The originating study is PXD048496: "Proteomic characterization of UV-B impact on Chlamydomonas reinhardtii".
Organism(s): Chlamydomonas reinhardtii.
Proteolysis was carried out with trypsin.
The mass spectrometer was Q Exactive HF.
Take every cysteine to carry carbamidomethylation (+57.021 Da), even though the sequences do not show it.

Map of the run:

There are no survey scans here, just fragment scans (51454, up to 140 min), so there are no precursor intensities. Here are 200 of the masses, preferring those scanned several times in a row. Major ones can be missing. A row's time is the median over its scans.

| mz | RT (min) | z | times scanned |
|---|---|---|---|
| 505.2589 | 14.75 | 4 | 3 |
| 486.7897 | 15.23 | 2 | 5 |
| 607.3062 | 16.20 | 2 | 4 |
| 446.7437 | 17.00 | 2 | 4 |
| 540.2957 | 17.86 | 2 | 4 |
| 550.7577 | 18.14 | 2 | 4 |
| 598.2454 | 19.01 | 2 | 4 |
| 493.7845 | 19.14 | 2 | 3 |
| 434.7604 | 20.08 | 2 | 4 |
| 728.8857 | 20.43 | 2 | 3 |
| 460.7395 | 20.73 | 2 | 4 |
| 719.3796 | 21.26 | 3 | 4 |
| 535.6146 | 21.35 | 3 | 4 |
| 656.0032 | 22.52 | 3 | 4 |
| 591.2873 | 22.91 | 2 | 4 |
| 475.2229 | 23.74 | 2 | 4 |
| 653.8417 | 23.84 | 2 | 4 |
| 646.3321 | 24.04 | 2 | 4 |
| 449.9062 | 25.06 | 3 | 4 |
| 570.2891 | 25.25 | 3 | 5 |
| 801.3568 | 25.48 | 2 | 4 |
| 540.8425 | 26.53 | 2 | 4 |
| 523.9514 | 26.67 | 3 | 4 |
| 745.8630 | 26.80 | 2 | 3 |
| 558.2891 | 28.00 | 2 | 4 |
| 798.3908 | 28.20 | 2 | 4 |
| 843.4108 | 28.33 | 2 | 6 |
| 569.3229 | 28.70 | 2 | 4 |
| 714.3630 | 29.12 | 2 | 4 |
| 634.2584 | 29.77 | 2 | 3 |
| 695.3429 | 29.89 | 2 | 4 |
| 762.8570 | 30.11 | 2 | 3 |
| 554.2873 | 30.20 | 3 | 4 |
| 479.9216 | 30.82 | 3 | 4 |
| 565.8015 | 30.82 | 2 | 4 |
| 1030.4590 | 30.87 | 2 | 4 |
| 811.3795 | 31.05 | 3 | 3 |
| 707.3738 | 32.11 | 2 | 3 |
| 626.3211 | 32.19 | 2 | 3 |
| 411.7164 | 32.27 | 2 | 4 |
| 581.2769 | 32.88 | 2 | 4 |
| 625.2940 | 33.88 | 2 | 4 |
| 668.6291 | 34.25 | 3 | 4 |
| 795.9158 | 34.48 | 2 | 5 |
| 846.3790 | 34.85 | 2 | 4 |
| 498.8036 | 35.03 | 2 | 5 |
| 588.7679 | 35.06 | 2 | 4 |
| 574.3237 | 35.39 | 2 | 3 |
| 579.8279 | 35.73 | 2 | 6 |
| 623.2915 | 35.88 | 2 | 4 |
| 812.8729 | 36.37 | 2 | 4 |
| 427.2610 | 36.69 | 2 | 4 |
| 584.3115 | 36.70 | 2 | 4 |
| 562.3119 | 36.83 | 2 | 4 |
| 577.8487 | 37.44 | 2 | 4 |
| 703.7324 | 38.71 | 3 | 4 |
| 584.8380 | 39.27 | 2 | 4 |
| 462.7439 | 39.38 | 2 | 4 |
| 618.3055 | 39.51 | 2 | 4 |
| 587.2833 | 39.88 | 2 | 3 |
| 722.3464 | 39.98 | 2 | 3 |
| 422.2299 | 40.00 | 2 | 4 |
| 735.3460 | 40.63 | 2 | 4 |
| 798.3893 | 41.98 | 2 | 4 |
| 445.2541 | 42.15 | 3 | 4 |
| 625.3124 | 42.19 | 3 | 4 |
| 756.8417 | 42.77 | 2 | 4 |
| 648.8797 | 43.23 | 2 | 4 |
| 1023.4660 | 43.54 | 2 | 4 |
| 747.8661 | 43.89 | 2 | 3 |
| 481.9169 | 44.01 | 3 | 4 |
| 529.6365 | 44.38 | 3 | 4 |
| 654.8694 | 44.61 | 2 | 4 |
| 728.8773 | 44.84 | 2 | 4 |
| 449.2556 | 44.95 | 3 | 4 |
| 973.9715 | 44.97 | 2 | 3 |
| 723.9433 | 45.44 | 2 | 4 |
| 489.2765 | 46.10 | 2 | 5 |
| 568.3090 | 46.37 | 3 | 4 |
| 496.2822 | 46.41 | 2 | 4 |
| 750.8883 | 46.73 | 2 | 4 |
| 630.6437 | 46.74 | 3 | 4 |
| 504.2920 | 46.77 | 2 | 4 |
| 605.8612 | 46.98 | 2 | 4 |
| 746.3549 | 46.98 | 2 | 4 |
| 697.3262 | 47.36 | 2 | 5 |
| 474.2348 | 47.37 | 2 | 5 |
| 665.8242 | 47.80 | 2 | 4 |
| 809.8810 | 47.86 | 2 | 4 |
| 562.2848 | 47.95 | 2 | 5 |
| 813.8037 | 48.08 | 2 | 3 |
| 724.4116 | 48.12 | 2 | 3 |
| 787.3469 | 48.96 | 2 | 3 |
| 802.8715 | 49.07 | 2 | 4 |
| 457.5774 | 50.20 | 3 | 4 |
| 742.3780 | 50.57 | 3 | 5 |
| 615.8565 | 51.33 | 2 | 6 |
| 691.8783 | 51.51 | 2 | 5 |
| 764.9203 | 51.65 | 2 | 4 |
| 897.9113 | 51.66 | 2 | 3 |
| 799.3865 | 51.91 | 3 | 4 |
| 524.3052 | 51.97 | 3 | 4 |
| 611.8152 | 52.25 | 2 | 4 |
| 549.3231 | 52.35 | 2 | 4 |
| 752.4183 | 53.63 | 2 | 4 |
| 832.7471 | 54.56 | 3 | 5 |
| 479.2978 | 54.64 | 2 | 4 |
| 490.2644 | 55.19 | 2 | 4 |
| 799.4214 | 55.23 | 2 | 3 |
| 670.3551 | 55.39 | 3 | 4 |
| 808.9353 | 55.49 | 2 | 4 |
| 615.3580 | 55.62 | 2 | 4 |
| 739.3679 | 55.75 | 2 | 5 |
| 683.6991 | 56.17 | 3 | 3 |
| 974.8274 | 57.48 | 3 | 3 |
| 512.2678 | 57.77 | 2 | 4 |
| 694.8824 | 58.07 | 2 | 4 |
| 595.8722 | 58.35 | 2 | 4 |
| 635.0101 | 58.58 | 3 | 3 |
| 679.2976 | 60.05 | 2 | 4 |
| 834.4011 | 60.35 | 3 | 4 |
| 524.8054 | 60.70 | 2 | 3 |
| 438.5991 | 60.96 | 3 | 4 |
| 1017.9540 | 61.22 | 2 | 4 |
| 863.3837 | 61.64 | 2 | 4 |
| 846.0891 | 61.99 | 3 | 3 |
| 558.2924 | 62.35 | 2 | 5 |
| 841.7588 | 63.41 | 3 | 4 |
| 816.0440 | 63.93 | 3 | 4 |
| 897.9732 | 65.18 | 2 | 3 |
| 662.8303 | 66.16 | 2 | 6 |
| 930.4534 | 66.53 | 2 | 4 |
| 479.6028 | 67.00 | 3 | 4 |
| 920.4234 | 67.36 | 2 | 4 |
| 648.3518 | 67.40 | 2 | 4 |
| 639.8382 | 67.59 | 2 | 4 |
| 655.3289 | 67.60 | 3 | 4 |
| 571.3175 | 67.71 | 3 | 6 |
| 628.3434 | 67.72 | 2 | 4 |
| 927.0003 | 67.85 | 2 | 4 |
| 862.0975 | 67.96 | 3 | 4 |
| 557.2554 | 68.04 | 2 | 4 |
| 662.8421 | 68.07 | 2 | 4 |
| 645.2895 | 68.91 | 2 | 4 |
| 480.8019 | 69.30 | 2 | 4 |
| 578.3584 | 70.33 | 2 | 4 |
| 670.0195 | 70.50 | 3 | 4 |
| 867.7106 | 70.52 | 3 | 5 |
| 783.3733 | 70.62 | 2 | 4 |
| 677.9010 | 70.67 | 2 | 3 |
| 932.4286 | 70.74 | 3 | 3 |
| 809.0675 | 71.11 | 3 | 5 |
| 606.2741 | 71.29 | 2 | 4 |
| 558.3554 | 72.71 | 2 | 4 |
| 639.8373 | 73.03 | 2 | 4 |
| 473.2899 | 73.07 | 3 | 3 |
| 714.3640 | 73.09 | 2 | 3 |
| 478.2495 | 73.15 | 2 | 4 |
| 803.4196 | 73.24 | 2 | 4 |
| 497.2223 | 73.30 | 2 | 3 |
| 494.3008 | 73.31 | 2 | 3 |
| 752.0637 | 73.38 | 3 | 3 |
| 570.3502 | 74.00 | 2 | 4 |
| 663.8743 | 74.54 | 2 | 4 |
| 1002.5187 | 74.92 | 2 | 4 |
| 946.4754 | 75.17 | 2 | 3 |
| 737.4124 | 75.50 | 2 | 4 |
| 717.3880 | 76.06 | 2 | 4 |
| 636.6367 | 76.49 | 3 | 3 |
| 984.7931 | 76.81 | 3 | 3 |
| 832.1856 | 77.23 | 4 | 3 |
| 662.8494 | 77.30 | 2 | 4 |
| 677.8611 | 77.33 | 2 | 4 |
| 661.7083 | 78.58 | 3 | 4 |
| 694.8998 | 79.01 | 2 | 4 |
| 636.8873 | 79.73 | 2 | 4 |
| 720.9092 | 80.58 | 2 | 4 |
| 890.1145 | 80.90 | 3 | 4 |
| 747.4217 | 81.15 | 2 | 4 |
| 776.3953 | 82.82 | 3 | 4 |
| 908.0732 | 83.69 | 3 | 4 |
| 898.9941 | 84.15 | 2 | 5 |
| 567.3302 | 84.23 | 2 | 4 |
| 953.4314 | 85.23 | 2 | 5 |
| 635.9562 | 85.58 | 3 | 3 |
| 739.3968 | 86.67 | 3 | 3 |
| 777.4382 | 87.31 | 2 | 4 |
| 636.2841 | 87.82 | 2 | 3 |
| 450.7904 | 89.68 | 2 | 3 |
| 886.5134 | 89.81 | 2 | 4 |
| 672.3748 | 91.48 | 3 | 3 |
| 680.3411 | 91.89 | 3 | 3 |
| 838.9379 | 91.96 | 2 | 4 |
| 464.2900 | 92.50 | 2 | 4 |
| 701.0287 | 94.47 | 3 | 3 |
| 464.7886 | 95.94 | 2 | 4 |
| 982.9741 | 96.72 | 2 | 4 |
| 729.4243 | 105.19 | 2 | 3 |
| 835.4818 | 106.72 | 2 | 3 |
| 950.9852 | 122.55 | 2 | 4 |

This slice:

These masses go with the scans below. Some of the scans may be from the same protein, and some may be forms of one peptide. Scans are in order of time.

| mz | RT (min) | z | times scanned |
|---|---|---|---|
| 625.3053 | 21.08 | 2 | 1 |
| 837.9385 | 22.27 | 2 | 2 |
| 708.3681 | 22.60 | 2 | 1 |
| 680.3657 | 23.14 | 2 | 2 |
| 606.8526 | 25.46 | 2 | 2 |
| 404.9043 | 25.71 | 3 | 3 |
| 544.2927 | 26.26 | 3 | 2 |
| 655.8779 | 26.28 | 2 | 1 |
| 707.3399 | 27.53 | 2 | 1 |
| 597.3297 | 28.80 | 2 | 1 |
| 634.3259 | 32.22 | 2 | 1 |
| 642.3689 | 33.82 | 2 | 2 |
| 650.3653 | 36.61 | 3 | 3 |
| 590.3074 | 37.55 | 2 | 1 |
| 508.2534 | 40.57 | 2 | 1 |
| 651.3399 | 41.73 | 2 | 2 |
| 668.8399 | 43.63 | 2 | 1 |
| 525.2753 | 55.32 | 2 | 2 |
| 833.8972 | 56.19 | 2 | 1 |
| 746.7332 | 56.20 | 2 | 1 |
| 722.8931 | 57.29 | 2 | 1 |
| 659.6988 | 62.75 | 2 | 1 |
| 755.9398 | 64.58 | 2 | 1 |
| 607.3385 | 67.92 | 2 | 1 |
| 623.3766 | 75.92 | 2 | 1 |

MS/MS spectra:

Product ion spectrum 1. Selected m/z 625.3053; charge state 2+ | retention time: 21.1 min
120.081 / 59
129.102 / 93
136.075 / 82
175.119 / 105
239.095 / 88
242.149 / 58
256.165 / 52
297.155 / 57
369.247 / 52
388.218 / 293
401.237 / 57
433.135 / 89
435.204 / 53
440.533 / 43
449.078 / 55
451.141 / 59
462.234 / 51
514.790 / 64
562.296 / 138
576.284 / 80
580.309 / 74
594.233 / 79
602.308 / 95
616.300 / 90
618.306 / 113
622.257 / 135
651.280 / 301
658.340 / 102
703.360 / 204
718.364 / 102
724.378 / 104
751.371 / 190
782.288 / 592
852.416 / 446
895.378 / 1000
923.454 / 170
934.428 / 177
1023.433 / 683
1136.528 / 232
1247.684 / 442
Hits:
#1 LLQLCCESAR [99%]
Source protein: PX domain-containing protein (CHLRE_07g326450v5, A0A2K3DJJ2)
Peak labels: y1 175.119; internal LQ 242.149; y4 462.234; precursor-H2O²⁺ 616.300; y5 622.257; y6 782.288; y7 895.378; y8 1023.433; y9 1136.528

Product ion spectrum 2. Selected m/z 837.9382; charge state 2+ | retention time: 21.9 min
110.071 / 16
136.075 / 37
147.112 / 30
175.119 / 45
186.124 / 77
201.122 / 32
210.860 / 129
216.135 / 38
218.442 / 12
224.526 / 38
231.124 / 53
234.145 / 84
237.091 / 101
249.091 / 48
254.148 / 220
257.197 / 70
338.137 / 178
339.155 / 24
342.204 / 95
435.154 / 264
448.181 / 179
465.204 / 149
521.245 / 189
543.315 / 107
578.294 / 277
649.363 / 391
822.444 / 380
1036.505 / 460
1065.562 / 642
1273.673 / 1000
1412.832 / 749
Hits:
#1 DTGKHAVIIYDDLSK [90%]
Source protein: ATP synthase subunit alpha (atpA, Q96550)
Peak labels: H immonium 110.071; Y immonium 136.075; y1 147.112; y2-H2O 216.135; y2 234.145; b5-H2O 521.245; b8 822.444; y11 1273.673

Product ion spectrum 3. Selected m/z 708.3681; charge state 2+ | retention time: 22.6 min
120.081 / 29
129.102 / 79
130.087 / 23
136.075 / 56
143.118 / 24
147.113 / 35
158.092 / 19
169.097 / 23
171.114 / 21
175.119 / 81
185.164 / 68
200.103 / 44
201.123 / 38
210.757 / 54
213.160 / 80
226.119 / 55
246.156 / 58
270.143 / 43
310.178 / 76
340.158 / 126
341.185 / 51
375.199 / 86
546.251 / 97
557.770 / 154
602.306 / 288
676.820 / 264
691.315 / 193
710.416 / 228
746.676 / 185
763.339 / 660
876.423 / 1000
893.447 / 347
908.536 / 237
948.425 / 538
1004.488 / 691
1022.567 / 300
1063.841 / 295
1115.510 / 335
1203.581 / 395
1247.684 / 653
Hits:
#1 VLAQQLCVEEAR [99%]
Source protein: MHD2 domain-containing protein (CHLRE_11g467500v5, A0A2K3D823)
Peak labels: y1-NH3 158.092; y1 175.119; a2 185.164; internal AQ 200.103; b2 213.160; y2 246.156; y3 375.199; y9-H2O²⁺ 557.770; y6 763.339; y7 876.423; y8 1004.488; y9-NH3 1115.510; y10 1203.581

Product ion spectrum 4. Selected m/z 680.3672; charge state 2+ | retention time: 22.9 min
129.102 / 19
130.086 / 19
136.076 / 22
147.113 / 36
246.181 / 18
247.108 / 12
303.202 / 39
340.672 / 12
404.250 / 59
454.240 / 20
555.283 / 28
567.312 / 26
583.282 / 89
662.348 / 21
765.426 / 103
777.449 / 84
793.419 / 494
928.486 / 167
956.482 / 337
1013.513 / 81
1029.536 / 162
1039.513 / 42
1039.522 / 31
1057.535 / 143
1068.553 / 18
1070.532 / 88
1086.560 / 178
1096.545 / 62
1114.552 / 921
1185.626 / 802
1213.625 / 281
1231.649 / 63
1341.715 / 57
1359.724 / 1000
Hits:
#1 (pyro)-QSVREPLYTGVK [99%]
Source protein: ATP synthase subunit alpha (atpA, Q96550)
Peak labels: y1-H2O 129.102; y1-NH3 130.086; Y immonium 136.076; y1 147.113; y2 246.181; y3 303.202; b6²⁺ 340.672; y4 404.250; b4 454.240; y5 567.312; b5 583.282; a7 765.426; y7 777.449; b7 793.419; a8 928.486; b8 956.482; a9 1029.536; b9-H2O 1039.522; b9 1057.535; a10 1086.560; b10-H2O 1096.545; b10 1114.552; a11 1185.626; b11 1213.625; precursor 1359.724

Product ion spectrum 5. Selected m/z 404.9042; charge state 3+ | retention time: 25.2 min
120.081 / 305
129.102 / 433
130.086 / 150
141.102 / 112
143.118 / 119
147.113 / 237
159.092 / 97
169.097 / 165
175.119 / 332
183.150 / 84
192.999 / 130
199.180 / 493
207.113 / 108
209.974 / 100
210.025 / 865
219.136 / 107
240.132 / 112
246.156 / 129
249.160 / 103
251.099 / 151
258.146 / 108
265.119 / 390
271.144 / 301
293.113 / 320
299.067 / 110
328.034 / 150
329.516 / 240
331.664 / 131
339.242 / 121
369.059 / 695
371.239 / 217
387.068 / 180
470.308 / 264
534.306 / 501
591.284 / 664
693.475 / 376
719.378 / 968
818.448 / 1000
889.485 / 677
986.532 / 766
Hits:
#1 LIPAVKEWEK [99%]
Source protein: ATP synthase subunit alpha (atpA, Q96550)
Peak labels: y1-H2O 129.102; y1-NH3 130.086; internal PA-CO 141.102; y1 147.113; W immonium 159.092; internal PA 169.097; a2 199.180; y2-H2O 258.146; y8³⁺ 329.516; y4 591.284; y5 719.378; y6 818.448; y7 889.485; y8 986.532

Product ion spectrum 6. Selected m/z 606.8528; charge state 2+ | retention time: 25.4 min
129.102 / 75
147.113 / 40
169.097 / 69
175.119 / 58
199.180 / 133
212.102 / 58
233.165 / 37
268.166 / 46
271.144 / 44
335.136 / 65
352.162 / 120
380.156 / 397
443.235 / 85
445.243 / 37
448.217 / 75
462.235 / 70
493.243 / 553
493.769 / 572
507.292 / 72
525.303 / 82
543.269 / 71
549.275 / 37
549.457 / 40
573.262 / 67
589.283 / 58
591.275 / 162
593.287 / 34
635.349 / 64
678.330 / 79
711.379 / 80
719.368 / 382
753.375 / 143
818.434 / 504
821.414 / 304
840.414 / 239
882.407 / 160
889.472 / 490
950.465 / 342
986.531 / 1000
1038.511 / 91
The same neutral mass as scan 5, at another charge and at about the same time. Shared peaks include scan 5's y1, y4, y5, y6, y7 and y8.
Hits:
#1 LIPAVKEWEK [99%]
Source protein: ATP synthase subunit alpha (atpA, Q96550)
Peak labels: y1-H2O 129.102; y1 147.113; internal PA 169.097; a2 199.180; internal PAV 268.166; y7²⁺ 445.243; y3 462.235; y8²⁺ 493.769; internal PAVKE 525.303; y4-H2O 573.262; y4 591.275; internal PAVKEW 711.379; y5 719.368; y6 818.434; y7 889.472; y8 986.531

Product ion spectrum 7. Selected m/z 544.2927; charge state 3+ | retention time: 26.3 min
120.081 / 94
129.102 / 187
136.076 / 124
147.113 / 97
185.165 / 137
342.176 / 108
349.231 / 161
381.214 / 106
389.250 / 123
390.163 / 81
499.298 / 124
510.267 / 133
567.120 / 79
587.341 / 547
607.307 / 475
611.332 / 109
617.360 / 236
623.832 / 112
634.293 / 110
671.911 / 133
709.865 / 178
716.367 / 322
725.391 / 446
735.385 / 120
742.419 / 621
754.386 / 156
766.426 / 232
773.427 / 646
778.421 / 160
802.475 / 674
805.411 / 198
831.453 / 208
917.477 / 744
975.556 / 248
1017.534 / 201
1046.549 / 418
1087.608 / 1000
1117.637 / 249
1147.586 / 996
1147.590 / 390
Hits:
#1 VIGDVTEDGKLDTLR [99%]
Source protein: GMP synthase [glutamine-hydrolyzing] (CHLRE_02g092900v5, Q84UB2)
Peak labels: a2 185.165; y3 389.250; y5 617.360; y11²⁺ 623.832; y13²⁺ 709.865; y7 802.475; y9 1046.549; y10 1147.590

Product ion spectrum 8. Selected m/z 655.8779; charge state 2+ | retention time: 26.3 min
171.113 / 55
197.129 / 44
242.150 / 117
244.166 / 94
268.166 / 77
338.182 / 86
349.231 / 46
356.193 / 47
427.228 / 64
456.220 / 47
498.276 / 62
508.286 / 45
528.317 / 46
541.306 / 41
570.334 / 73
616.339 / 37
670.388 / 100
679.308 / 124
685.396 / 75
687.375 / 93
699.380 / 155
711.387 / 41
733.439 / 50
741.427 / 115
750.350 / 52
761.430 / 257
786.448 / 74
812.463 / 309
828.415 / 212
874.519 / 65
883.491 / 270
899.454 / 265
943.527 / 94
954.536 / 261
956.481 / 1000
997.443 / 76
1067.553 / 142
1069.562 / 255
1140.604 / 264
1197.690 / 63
Hits:
#1 LTAAAAAAAAGGGLPK [90%]
Source protein: Uncharacterized protein (CHLRE_07g332300v5, A0A2K3DJX6)
Peak labels: b2-H2O 197.129; y2 244.166; b3-H2O 268.166; y6 528.317; y8 670.388; y9 741.427; y10 812.463; y11 883.491; y12 954.536

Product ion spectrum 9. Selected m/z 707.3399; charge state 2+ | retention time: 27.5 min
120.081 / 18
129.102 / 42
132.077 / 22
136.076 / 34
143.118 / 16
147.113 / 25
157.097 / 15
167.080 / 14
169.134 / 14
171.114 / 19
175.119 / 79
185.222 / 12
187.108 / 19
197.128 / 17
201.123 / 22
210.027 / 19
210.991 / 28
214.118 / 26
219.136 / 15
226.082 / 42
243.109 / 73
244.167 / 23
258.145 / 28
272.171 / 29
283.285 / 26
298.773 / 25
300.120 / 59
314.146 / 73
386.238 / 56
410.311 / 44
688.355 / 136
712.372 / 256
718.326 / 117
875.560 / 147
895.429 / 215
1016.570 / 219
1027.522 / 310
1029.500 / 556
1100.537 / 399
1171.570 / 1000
Hits:
#1 NQAATTDNYFLR [90%]
Source protein: Phytanoyl-CoA dioxygenase (CHLRE_16g673281v5, A8J3C7)
Peak labels: F immonium 120.081; Y immonium 136.076; y1 175.119; b2-NH3 226.082; b2 243.109; b3 314.146; y5 712.372; y8 1029.500; y9 1100.537; y10 1171.570

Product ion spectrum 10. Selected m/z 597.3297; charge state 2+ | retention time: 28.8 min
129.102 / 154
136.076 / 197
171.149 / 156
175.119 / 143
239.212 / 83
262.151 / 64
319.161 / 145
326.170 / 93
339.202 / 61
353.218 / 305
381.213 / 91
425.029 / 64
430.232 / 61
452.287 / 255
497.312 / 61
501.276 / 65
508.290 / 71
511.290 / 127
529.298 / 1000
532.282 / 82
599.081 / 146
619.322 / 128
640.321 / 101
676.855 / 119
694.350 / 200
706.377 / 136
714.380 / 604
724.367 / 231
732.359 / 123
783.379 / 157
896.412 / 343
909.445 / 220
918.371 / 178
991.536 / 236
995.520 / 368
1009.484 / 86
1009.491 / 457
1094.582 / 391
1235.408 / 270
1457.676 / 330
Hits:
#1 VVD(-h2o)ALGQPIDGK [40%]
#2 anything else [60%]
Source protein: ATP synthase subunit alpha (atpA, Q96550), if the peptide is right
Peak labels: y1-H2O 129.102; a2 171.149; y3 319.161; internal PID 326.170; internal QPI 339.202; internal VD(-h2o)AL 381.213; y5-H2O 511.290; y5 529.298; y6-NH3 640.321; y7 714.380; y10 995.520; y11 1094.582

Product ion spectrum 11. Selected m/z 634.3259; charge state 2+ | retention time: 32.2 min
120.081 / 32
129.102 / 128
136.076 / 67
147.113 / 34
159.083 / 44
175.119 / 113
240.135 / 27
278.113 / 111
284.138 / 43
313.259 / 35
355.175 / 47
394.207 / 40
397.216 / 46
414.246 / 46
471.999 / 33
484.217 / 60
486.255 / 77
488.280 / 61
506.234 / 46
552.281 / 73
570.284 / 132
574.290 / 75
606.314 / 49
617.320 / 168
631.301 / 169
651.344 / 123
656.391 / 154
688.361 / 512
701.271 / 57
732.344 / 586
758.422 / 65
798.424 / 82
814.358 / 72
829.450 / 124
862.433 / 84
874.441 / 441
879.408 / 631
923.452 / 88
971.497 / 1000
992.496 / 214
Hits:
#1 (pyro)-QGKPWAEVVDR [99%]
Source protein: PRA1 family protein (CHLRE_01g012500v5, A0A2K3E5J8)
Peak labels: y1 175.119; internal PW 284.138; internal PWA 355.175; b4 394.207; internal PWAE 484.217; y8²⁺ 486.255; y4 488.280; y5 617.320; y6 688.361; y7 874.441; y8 971.497
Looks chimeric with: YNLFTGCPAAR (2+), giving b2 278.113; y4 414.246; y6 631.301; y7 732.344; y8 879.408; y9 992.496

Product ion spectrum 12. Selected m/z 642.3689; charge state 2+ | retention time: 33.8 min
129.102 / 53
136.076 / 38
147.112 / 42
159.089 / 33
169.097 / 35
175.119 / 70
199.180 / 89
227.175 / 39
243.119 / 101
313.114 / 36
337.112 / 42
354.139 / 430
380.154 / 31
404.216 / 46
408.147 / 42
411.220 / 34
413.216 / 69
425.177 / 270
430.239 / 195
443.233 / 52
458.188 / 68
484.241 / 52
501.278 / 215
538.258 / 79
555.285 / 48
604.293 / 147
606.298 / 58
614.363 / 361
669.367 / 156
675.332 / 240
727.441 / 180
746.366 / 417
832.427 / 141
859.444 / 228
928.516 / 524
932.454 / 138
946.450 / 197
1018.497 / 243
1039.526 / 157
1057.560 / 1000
Hits:
#1 ILESNLLAPGTR [99%]
Source protein: SEC7 domain-containing protein (CHLRE_07g334100v5, A0A2K3DK25)
Peak labels: internal AP 169.097; y1 175.119; a2 199.180; b2 227.175; y4-NH3 413.216; y4 430.239; y5 501.278; y6 614.363; y7 727.441; y9 928.516; y10 1057.560

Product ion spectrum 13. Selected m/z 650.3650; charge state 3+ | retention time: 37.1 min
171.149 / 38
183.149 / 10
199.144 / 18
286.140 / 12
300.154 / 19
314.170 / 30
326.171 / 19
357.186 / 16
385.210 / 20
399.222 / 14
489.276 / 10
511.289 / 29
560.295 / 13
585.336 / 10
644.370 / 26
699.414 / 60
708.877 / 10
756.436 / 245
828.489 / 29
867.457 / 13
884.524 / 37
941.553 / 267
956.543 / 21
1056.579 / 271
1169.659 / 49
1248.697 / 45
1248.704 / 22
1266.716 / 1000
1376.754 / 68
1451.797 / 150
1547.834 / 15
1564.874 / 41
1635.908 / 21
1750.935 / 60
Hits:
#1 VVDALGQPIDGKGPLTNVR [99%]
Source protein: ATP synthase subunit alpha (atpA, Q96550)
Peak labels: a2 171.149; b2 199.144; internal VDA 286.140; internal DAL 300.154; b3 314.170; internal PID 326.171; b4 385.210; internal VDAL 399.222; y4 489.276; internal PIDGK 511.289; y11²⁺ 585.336; y6 699.414; y7 756.436; y17-NH3²⁺ 867.457; y8 884.524; y9 941.553; y10 1056.579; y11 1169.659; y12-H2O 1248.704; y12 1266.716; y13-H2O 1376.754; y14 1451.797; y15 1564.874; y16 1635.908; y17 1750.935

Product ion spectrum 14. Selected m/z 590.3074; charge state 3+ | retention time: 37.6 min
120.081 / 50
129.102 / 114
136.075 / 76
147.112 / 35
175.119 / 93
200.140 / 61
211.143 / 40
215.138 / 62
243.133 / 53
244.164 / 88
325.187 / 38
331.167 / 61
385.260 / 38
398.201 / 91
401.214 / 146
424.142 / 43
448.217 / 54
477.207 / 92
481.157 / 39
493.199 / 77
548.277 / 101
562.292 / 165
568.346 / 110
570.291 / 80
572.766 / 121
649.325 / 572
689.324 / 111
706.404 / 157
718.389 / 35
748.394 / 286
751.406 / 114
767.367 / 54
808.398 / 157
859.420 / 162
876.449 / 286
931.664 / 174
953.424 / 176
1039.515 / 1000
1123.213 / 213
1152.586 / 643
Hits:
#1 IEDEKIYQVTFPER as its M+2 isotope [99%]
Source protein: Threonine dehydratase (CHLRE_02g073200v5, A0A2K3DZY2)
Peak labels: F immonium 120.081; Y immonium 136.075; y1 175.119; a2 215.138; b2 243.133; y3 401.214; y4 548.277; y5 649.325; y6 748.394; y7-NH3 859.420; y7 876.449; y8 1039.515; y9 1152.586

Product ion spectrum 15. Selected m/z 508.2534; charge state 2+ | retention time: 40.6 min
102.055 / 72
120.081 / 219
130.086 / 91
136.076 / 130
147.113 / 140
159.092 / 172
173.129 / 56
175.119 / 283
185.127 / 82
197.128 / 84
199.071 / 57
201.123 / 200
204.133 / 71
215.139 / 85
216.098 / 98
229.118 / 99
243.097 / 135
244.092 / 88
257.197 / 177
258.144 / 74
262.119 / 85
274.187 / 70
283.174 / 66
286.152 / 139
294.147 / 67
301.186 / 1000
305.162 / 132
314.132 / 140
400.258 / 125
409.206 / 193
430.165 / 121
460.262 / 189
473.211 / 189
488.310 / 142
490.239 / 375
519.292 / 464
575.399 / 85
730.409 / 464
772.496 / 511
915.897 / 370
Hits:
#1 NEWWVPGK [99%]
Source protein: Uncharacterized protein (CHLRE_07g332300v5, A0A2K3DJX6)
Peak labels: E immonium 102.055; y1-NH3 130.086; y1 147.113; W immonium 159.092; y2 204.133; a2 216.098; b2 244.092; y3-H2O 283.174; y3 301.186; y4 400.258; b3 430.165

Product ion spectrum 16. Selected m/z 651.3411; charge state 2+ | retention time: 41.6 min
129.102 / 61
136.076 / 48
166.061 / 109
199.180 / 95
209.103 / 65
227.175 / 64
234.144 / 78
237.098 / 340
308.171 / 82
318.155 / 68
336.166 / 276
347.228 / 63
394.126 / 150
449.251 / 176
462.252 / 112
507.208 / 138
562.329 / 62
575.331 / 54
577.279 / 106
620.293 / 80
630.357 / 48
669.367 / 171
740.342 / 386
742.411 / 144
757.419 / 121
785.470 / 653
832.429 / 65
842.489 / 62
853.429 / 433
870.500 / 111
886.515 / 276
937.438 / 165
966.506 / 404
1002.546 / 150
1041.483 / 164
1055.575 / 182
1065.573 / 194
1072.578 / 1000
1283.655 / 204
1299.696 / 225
Hits:
#1 (fo)-HAVIIYDDLSK [90%]
Source protein: ATP synthase subunit alpha (atpA, Q96550)
Peak labels: y1-H2O 129.102; Y immonium 136.076; b1 166.061; internal II-CO 199.180; a2 209.103; internal II 227.175; y2 234.144; b2 237.098; a3 308.171; b3-H2O 318.155; b3 336.166; y3 347.228; internal YDD 394.126; b4 449.251; y4 462.252; internal IYDD 507.208; b5 562.329; y5 577.279; y6 740.342; y7 853.429; b8-H2O 937.438; y8 966.506; y9 1065.573

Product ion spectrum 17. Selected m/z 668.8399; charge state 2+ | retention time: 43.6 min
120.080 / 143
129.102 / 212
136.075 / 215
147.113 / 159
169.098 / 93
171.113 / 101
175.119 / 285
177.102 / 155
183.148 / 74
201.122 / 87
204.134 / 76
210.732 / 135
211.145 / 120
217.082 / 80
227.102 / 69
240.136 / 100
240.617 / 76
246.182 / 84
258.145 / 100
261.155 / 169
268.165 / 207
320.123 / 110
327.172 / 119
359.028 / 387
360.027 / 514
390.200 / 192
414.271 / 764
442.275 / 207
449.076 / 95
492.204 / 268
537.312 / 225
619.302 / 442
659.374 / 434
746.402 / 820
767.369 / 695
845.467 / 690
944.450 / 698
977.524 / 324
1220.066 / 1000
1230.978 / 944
Hits:
#1 GFDTAVSGLVEGGK [99%]
Source protein: peptidylprolyl isomerase (CHLRE_01g012150v5, A0A2K3E5I4)
Peak labels: F immonium 120.080; y1-H2O 129.102; y1 147.113; a2 177.102; y2 204.134; internal AVS-H2O 240.136; internal AVS 258.145; y3 261.155; b3 320.123; y4 390.200; b5 492.204; y7 659.374; y8 746.402; y9 845.467

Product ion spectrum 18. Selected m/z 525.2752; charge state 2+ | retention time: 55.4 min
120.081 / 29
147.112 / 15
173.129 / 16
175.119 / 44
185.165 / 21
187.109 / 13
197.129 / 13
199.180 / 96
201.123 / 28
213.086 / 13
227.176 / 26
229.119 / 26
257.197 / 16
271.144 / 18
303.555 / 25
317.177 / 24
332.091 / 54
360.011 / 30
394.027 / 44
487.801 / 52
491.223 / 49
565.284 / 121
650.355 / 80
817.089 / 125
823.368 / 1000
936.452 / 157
Hits:
#1 LLEEFWGR [99%]
Source protein: peptidylprolyl isomerase (CHLRE_01g012150v5, A0A2K3E5I4)
Peak labels: F immonium 120.081; y1 175.119; a2 199.180; b2 227.176; y4 565.284; y6 823.368; y7 936.452

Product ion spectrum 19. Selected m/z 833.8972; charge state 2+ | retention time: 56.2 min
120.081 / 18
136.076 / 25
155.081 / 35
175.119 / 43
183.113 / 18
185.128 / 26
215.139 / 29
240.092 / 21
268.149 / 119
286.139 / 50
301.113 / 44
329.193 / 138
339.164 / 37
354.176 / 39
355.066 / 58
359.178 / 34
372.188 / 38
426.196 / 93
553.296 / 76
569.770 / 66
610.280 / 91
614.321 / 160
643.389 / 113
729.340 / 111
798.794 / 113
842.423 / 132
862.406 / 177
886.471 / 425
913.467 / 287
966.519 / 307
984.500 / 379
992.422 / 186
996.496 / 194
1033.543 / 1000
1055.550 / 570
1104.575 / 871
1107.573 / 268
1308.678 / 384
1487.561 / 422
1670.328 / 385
Hits:
#1 GDGEGFAFNELQGAVR [90%]
Source protein: Threonine dehydratase (CHLRE_02g073200v5, A0A2K3DZY2)
Peak labels: F immonium 120.081; y1 175.119; y6 643.389; y8 886.471; y9 1033.543; y10 1104.575; y12 1308.678

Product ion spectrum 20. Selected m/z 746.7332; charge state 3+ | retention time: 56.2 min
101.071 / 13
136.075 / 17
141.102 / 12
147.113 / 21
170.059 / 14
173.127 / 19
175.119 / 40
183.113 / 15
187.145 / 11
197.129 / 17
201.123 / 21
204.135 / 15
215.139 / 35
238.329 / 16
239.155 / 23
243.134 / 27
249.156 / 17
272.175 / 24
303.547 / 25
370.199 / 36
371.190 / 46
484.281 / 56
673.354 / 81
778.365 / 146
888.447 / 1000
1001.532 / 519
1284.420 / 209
Hits:
#1 LEQLQQNLGNVLSQQQEIR [90%]
Source protein: HNH nuclease domain-containing protein (CHLRE_09g403900v5, A8J1M7)
Peak labels: Q immonium 101.071; internal LS-CO 173.127; y1 175.119; internal LS-H2O 183.113; internal LS 201.123; a2 215.139; b2 243.134; b3 371.190; b4 484.281; y5 673.354; y7 888.447; y8 1001.532

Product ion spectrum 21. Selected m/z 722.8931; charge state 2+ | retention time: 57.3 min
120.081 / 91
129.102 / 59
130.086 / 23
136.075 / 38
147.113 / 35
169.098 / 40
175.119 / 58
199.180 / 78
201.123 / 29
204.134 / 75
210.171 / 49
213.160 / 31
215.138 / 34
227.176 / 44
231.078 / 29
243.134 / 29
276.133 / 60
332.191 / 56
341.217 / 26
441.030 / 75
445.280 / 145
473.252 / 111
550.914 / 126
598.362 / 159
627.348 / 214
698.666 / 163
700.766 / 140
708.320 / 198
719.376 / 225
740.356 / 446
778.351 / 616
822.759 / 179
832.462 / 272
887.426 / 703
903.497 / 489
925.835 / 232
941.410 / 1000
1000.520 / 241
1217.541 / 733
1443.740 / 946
Hits:
#1 EREPLDFIIGAGK [99%]
Source protein: peptidylprolyl isomerase (CHLRE_01g012150v5, A0A2K3E5I4)
Peak labels: F immonium 120.081; y1-H2O 129.102; y1-NH3 130.086; y1 147.113; y2 204.134; y4 332.191; y5 445.280; b6 740.356; b7 887.426; b8 1000.520

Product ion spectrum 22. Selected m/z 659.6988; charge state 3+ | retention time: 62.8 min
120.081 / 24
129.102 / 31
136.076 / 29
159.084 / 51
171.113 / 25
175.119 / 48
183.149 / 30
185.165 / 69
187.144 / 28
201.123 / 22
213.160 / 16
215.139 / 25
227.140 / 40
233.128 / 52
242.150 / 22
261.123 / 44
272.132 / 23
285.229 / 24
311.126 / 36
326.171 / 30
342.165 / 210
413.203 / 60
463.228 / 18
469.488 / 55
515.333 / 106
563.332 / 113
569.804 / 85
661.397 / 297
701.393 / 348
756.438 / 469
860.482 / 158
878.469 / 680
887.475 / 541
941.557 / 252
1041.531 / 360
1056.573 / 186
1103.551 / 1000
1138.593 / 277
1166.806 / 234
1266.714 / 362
Hits:
#1 (fo)-VVDALGQPIDGKGPLTNVR [40%]
#2 anything else [60%]
Source protein: ATP synthase subunit alpha (atpA, Q96550), if the peptide is right
Peak labels: y1 175.119; b2 227.140; internal ALG 242.150; internal PID 326.171; b3 342.165; b4 413.203; y7 756.438; y9 941.557; y10 1056.573; y12 1266.714

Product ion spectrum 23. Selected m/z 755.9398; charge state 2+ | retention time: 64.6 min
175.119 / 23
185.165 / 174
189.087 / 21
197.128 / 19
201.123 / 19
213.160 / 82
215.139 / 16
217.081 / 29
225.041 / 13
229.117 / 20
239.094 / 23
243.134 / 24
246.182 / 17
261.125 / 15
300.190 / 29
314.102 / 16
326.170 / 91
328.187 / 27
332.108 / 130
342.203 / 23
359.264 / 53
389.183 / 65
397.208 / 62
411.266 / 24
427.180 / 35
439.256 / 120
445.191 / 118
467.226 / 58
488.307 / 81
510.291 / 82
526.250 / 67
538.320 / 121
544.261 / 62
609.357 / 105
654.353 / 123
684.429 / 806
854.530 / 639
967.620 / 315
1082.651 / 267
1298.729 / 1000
Hits:
#1 LVSEDLVAPVELVK [99%]
Source protein: Uncharacterized protein (CHLRE_07g332300v5, A0A2K3DJX6)
Peak labels: a2 185.165; internal SE-CO 189.087; internal PV 197.128; internal DL-CO 201.123; b2 213.160; internal EL-CO 215.139; internal SE 217.081; internal DL 229.117; internal EL 243.134; y2 246.182; b3 300.190; internal PVE 326.170; internal DLV 328.187; internal SED 332.108; internal VEL 342.203; y3 359.264; internal APVE 397.208; internal PVEL 439.256; internal SEDL 445.191; y4 488.307; b5-H2O 526.250; internal PVELV 538.320; b5 544.261; y6 684.429; y8 854.530; y9 967.620; y10 1082.651; y12 1298.729

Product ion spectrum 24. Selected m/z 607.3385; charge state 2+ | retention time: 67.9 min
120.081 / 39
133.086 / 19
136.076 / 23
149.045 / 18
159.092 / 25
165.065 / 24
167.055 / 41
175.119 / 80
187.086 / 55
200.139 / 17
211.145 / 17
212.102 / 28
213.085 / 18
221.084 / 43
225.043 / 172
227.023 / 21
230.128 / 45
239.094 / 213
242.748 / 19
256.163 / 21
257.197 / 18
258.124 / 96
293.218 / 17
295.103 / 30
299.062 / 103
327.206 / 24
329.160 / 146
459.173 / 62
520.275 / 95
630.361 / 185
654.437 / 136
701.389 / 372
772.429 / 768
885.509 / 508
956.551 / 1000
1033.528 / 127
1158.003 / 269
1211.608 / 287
Hits:
#1 AWALAALAAAER [99%]
Source protein: Uncharacterized protein (CHLRE_07g332300v5, A0A2K3DJX6)
Peak labels: W immonium 159.092; y1 175.119; a2 230.128; internal ALA 256.163; b2 258.124; b3 329.160; y6 630.361; y7 701.389; y8 772.429; y9 885.509; y10 956.551

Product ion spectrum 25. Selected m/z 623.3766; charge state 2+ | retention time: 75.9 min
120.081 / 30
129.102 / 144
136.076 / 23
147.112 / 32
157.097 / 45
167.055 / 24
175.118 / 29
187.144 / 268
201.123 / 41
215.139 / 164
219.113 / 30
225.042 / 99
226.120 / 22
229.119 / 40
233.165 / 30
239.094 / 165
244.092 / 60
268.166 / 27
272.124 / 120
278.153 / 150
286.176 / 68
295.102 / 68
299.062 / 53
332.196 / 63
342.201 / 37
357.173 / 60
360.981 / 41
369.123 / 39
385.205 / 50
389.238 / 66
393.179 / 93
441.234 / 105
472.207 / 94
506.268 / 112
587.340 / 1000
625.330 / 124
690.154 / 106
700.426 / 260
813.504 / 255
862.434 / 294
Hits:
#1 TLAFIIPTIEK [99%]
Source protein: a variant or close relative of ATP-dependent RNA helicase (CHLRE_16g661900v5, A0A2K3CTK9)
Peak labels: F immonium 120.081; y1-H2O 129.102; y1 147.112; a2 187.144; b2 215.139; internal AF 219.113; b3-H2O 268.166; b3 286.176; internal LAF 332.196; y6-NH3²⁺ 342.201; y3 389.238; internal PTIE 441.234; y5 587.340; y6 700.426; y7 813.504

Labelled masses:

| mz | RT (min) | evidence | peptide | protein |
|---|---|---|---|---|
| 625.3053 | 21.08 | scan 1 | LLQLCCESAR | PX domain-containing protein (A0A2K3DJJ2) |
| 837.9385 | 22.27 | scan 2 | DTGKHAVIIYDDLSK | atpA |
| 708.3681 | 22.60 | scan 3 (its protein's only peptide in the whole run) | VLAQQLCVEEAR | MHD2 domain-containing protein (A0A2K3D823) (rests on one peptide) |
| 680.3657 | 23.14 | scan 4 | (pyro)-QSVREPLYTGVK | atpA |
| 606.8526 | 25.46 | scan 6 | LIPAVKEWEK | atpA |
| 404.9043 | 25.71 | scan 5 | LIPAVKEWEK | atpA |
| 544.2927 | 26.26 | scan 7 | VIGDVTEDGKLDTLR | GMP synthase [glutamine-hydrolyzing] (Q84UB2) |
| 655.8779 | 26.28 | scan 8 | LTAAAAAAAAGGGLPK | Uncharacterized protein (A0A2K3DJX6) |
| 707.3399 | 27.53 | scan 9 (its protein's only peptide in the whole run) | NQAATTDNYFLR | Phytanoyl-CoA dioxygenase (A8J3C7) (rests on one peptide) |
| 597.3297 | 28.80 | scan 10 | VVD(-h2o)ALGQPIDGK (only a guess) | atpA, if the peptide is right |
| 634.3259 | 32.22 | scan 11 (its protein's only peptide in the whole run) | (pyro)-QGKPWAEVVDR | PRA1 family protein (A0A2K3E5J8) (rests on one peptide) |
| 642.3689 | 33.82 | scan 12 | ILESNLLAPGTR | SEC7 domain-containing protein (A0A2K3DK25) |
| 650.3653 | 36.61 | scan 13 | VVDALGQPIDGKGPLTNVR | atpA |
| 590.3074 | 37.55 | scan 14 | IEDEKIYQVTFPER as its M+2 isotope | Threonine dehydratase (A0A2K3DZY2) |
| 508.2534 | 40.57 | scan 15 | NEWWVPGK | Uncharacterized protein (A0A2K3DJX6) |
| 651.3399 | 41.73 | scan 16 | (fo)-HAVIIYDDLSK | atpA |
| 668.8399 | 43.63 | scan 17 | GFDTAVSGLVEGGK | peptidylprolyl isomerase (A0A2K3E5I4) |
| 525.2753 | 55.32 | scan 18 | LLEEFWGR | peptidylprolyl isomerase (A0A2K3E5I4) |
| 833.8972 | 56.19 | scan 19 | GDGEGFAFNELQGAVR | Threonine dehydratase (A0A2K3DZY2) |
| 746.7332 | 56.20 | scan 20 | LEQLQQNLGNVLSQQQEIR | HNH nuclease domain-containing protein (A8J1M7) |
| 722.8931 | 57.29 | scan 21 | EREPLDFIIGAGK | peptidylprolyl isomerase (A0A2K3E5I4) |
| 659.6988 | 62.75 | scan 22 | (fo)-VVDALGQPIDGKGPLTNVR (only a guess) | atpA, if the peptide is right |
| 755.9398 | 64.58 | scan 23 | LVSEDLVAPVELVK | Uncharacterized protein (A0A2K3DJX6) |
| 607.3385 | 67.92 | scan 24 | AWALAALAAAER | Uncharacterized protein (A0A2K3DJX6) |
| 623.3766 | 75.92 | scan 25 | TLAFIIPTIEK | a variant or close relative of ATP-dependent RNA helicase (A0A2K3CTK9) |

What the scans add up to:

- Scans 2, 4, 5, 6, 13 and 16: 5 peptides of ATP synthase subunit alpha (atpA, Q96550). These scans cover residues 73-82, 170-188, 203-214 and 322-336 of its 569 residues. Scans 10 and 22 may belong here too.
- Scans 8, 15, 23 and 24: 4 peptides of Uncharacterized protein (CHLRE_07g332300v5, A0A2K3DJX6). These scans cover residues 468-475, 570-581, 874-889 and 898-911 of its 1176 residues.
- Scans 14 and 19: 2 peptides of Threonine dehydratase (CHLRE_02g073200v5, A0A2K3DZY2). These scans cover residues 539-552 and 607-622 of its 630 residues.
- Scans 17, 18 and 21: 3 peptides of peptidylprolyl isomerase (CHLRE_01g012150v5, A0A2K3E5I4). These scans cover residues 58-70, 74-87 and 238-245 of its 337 residues.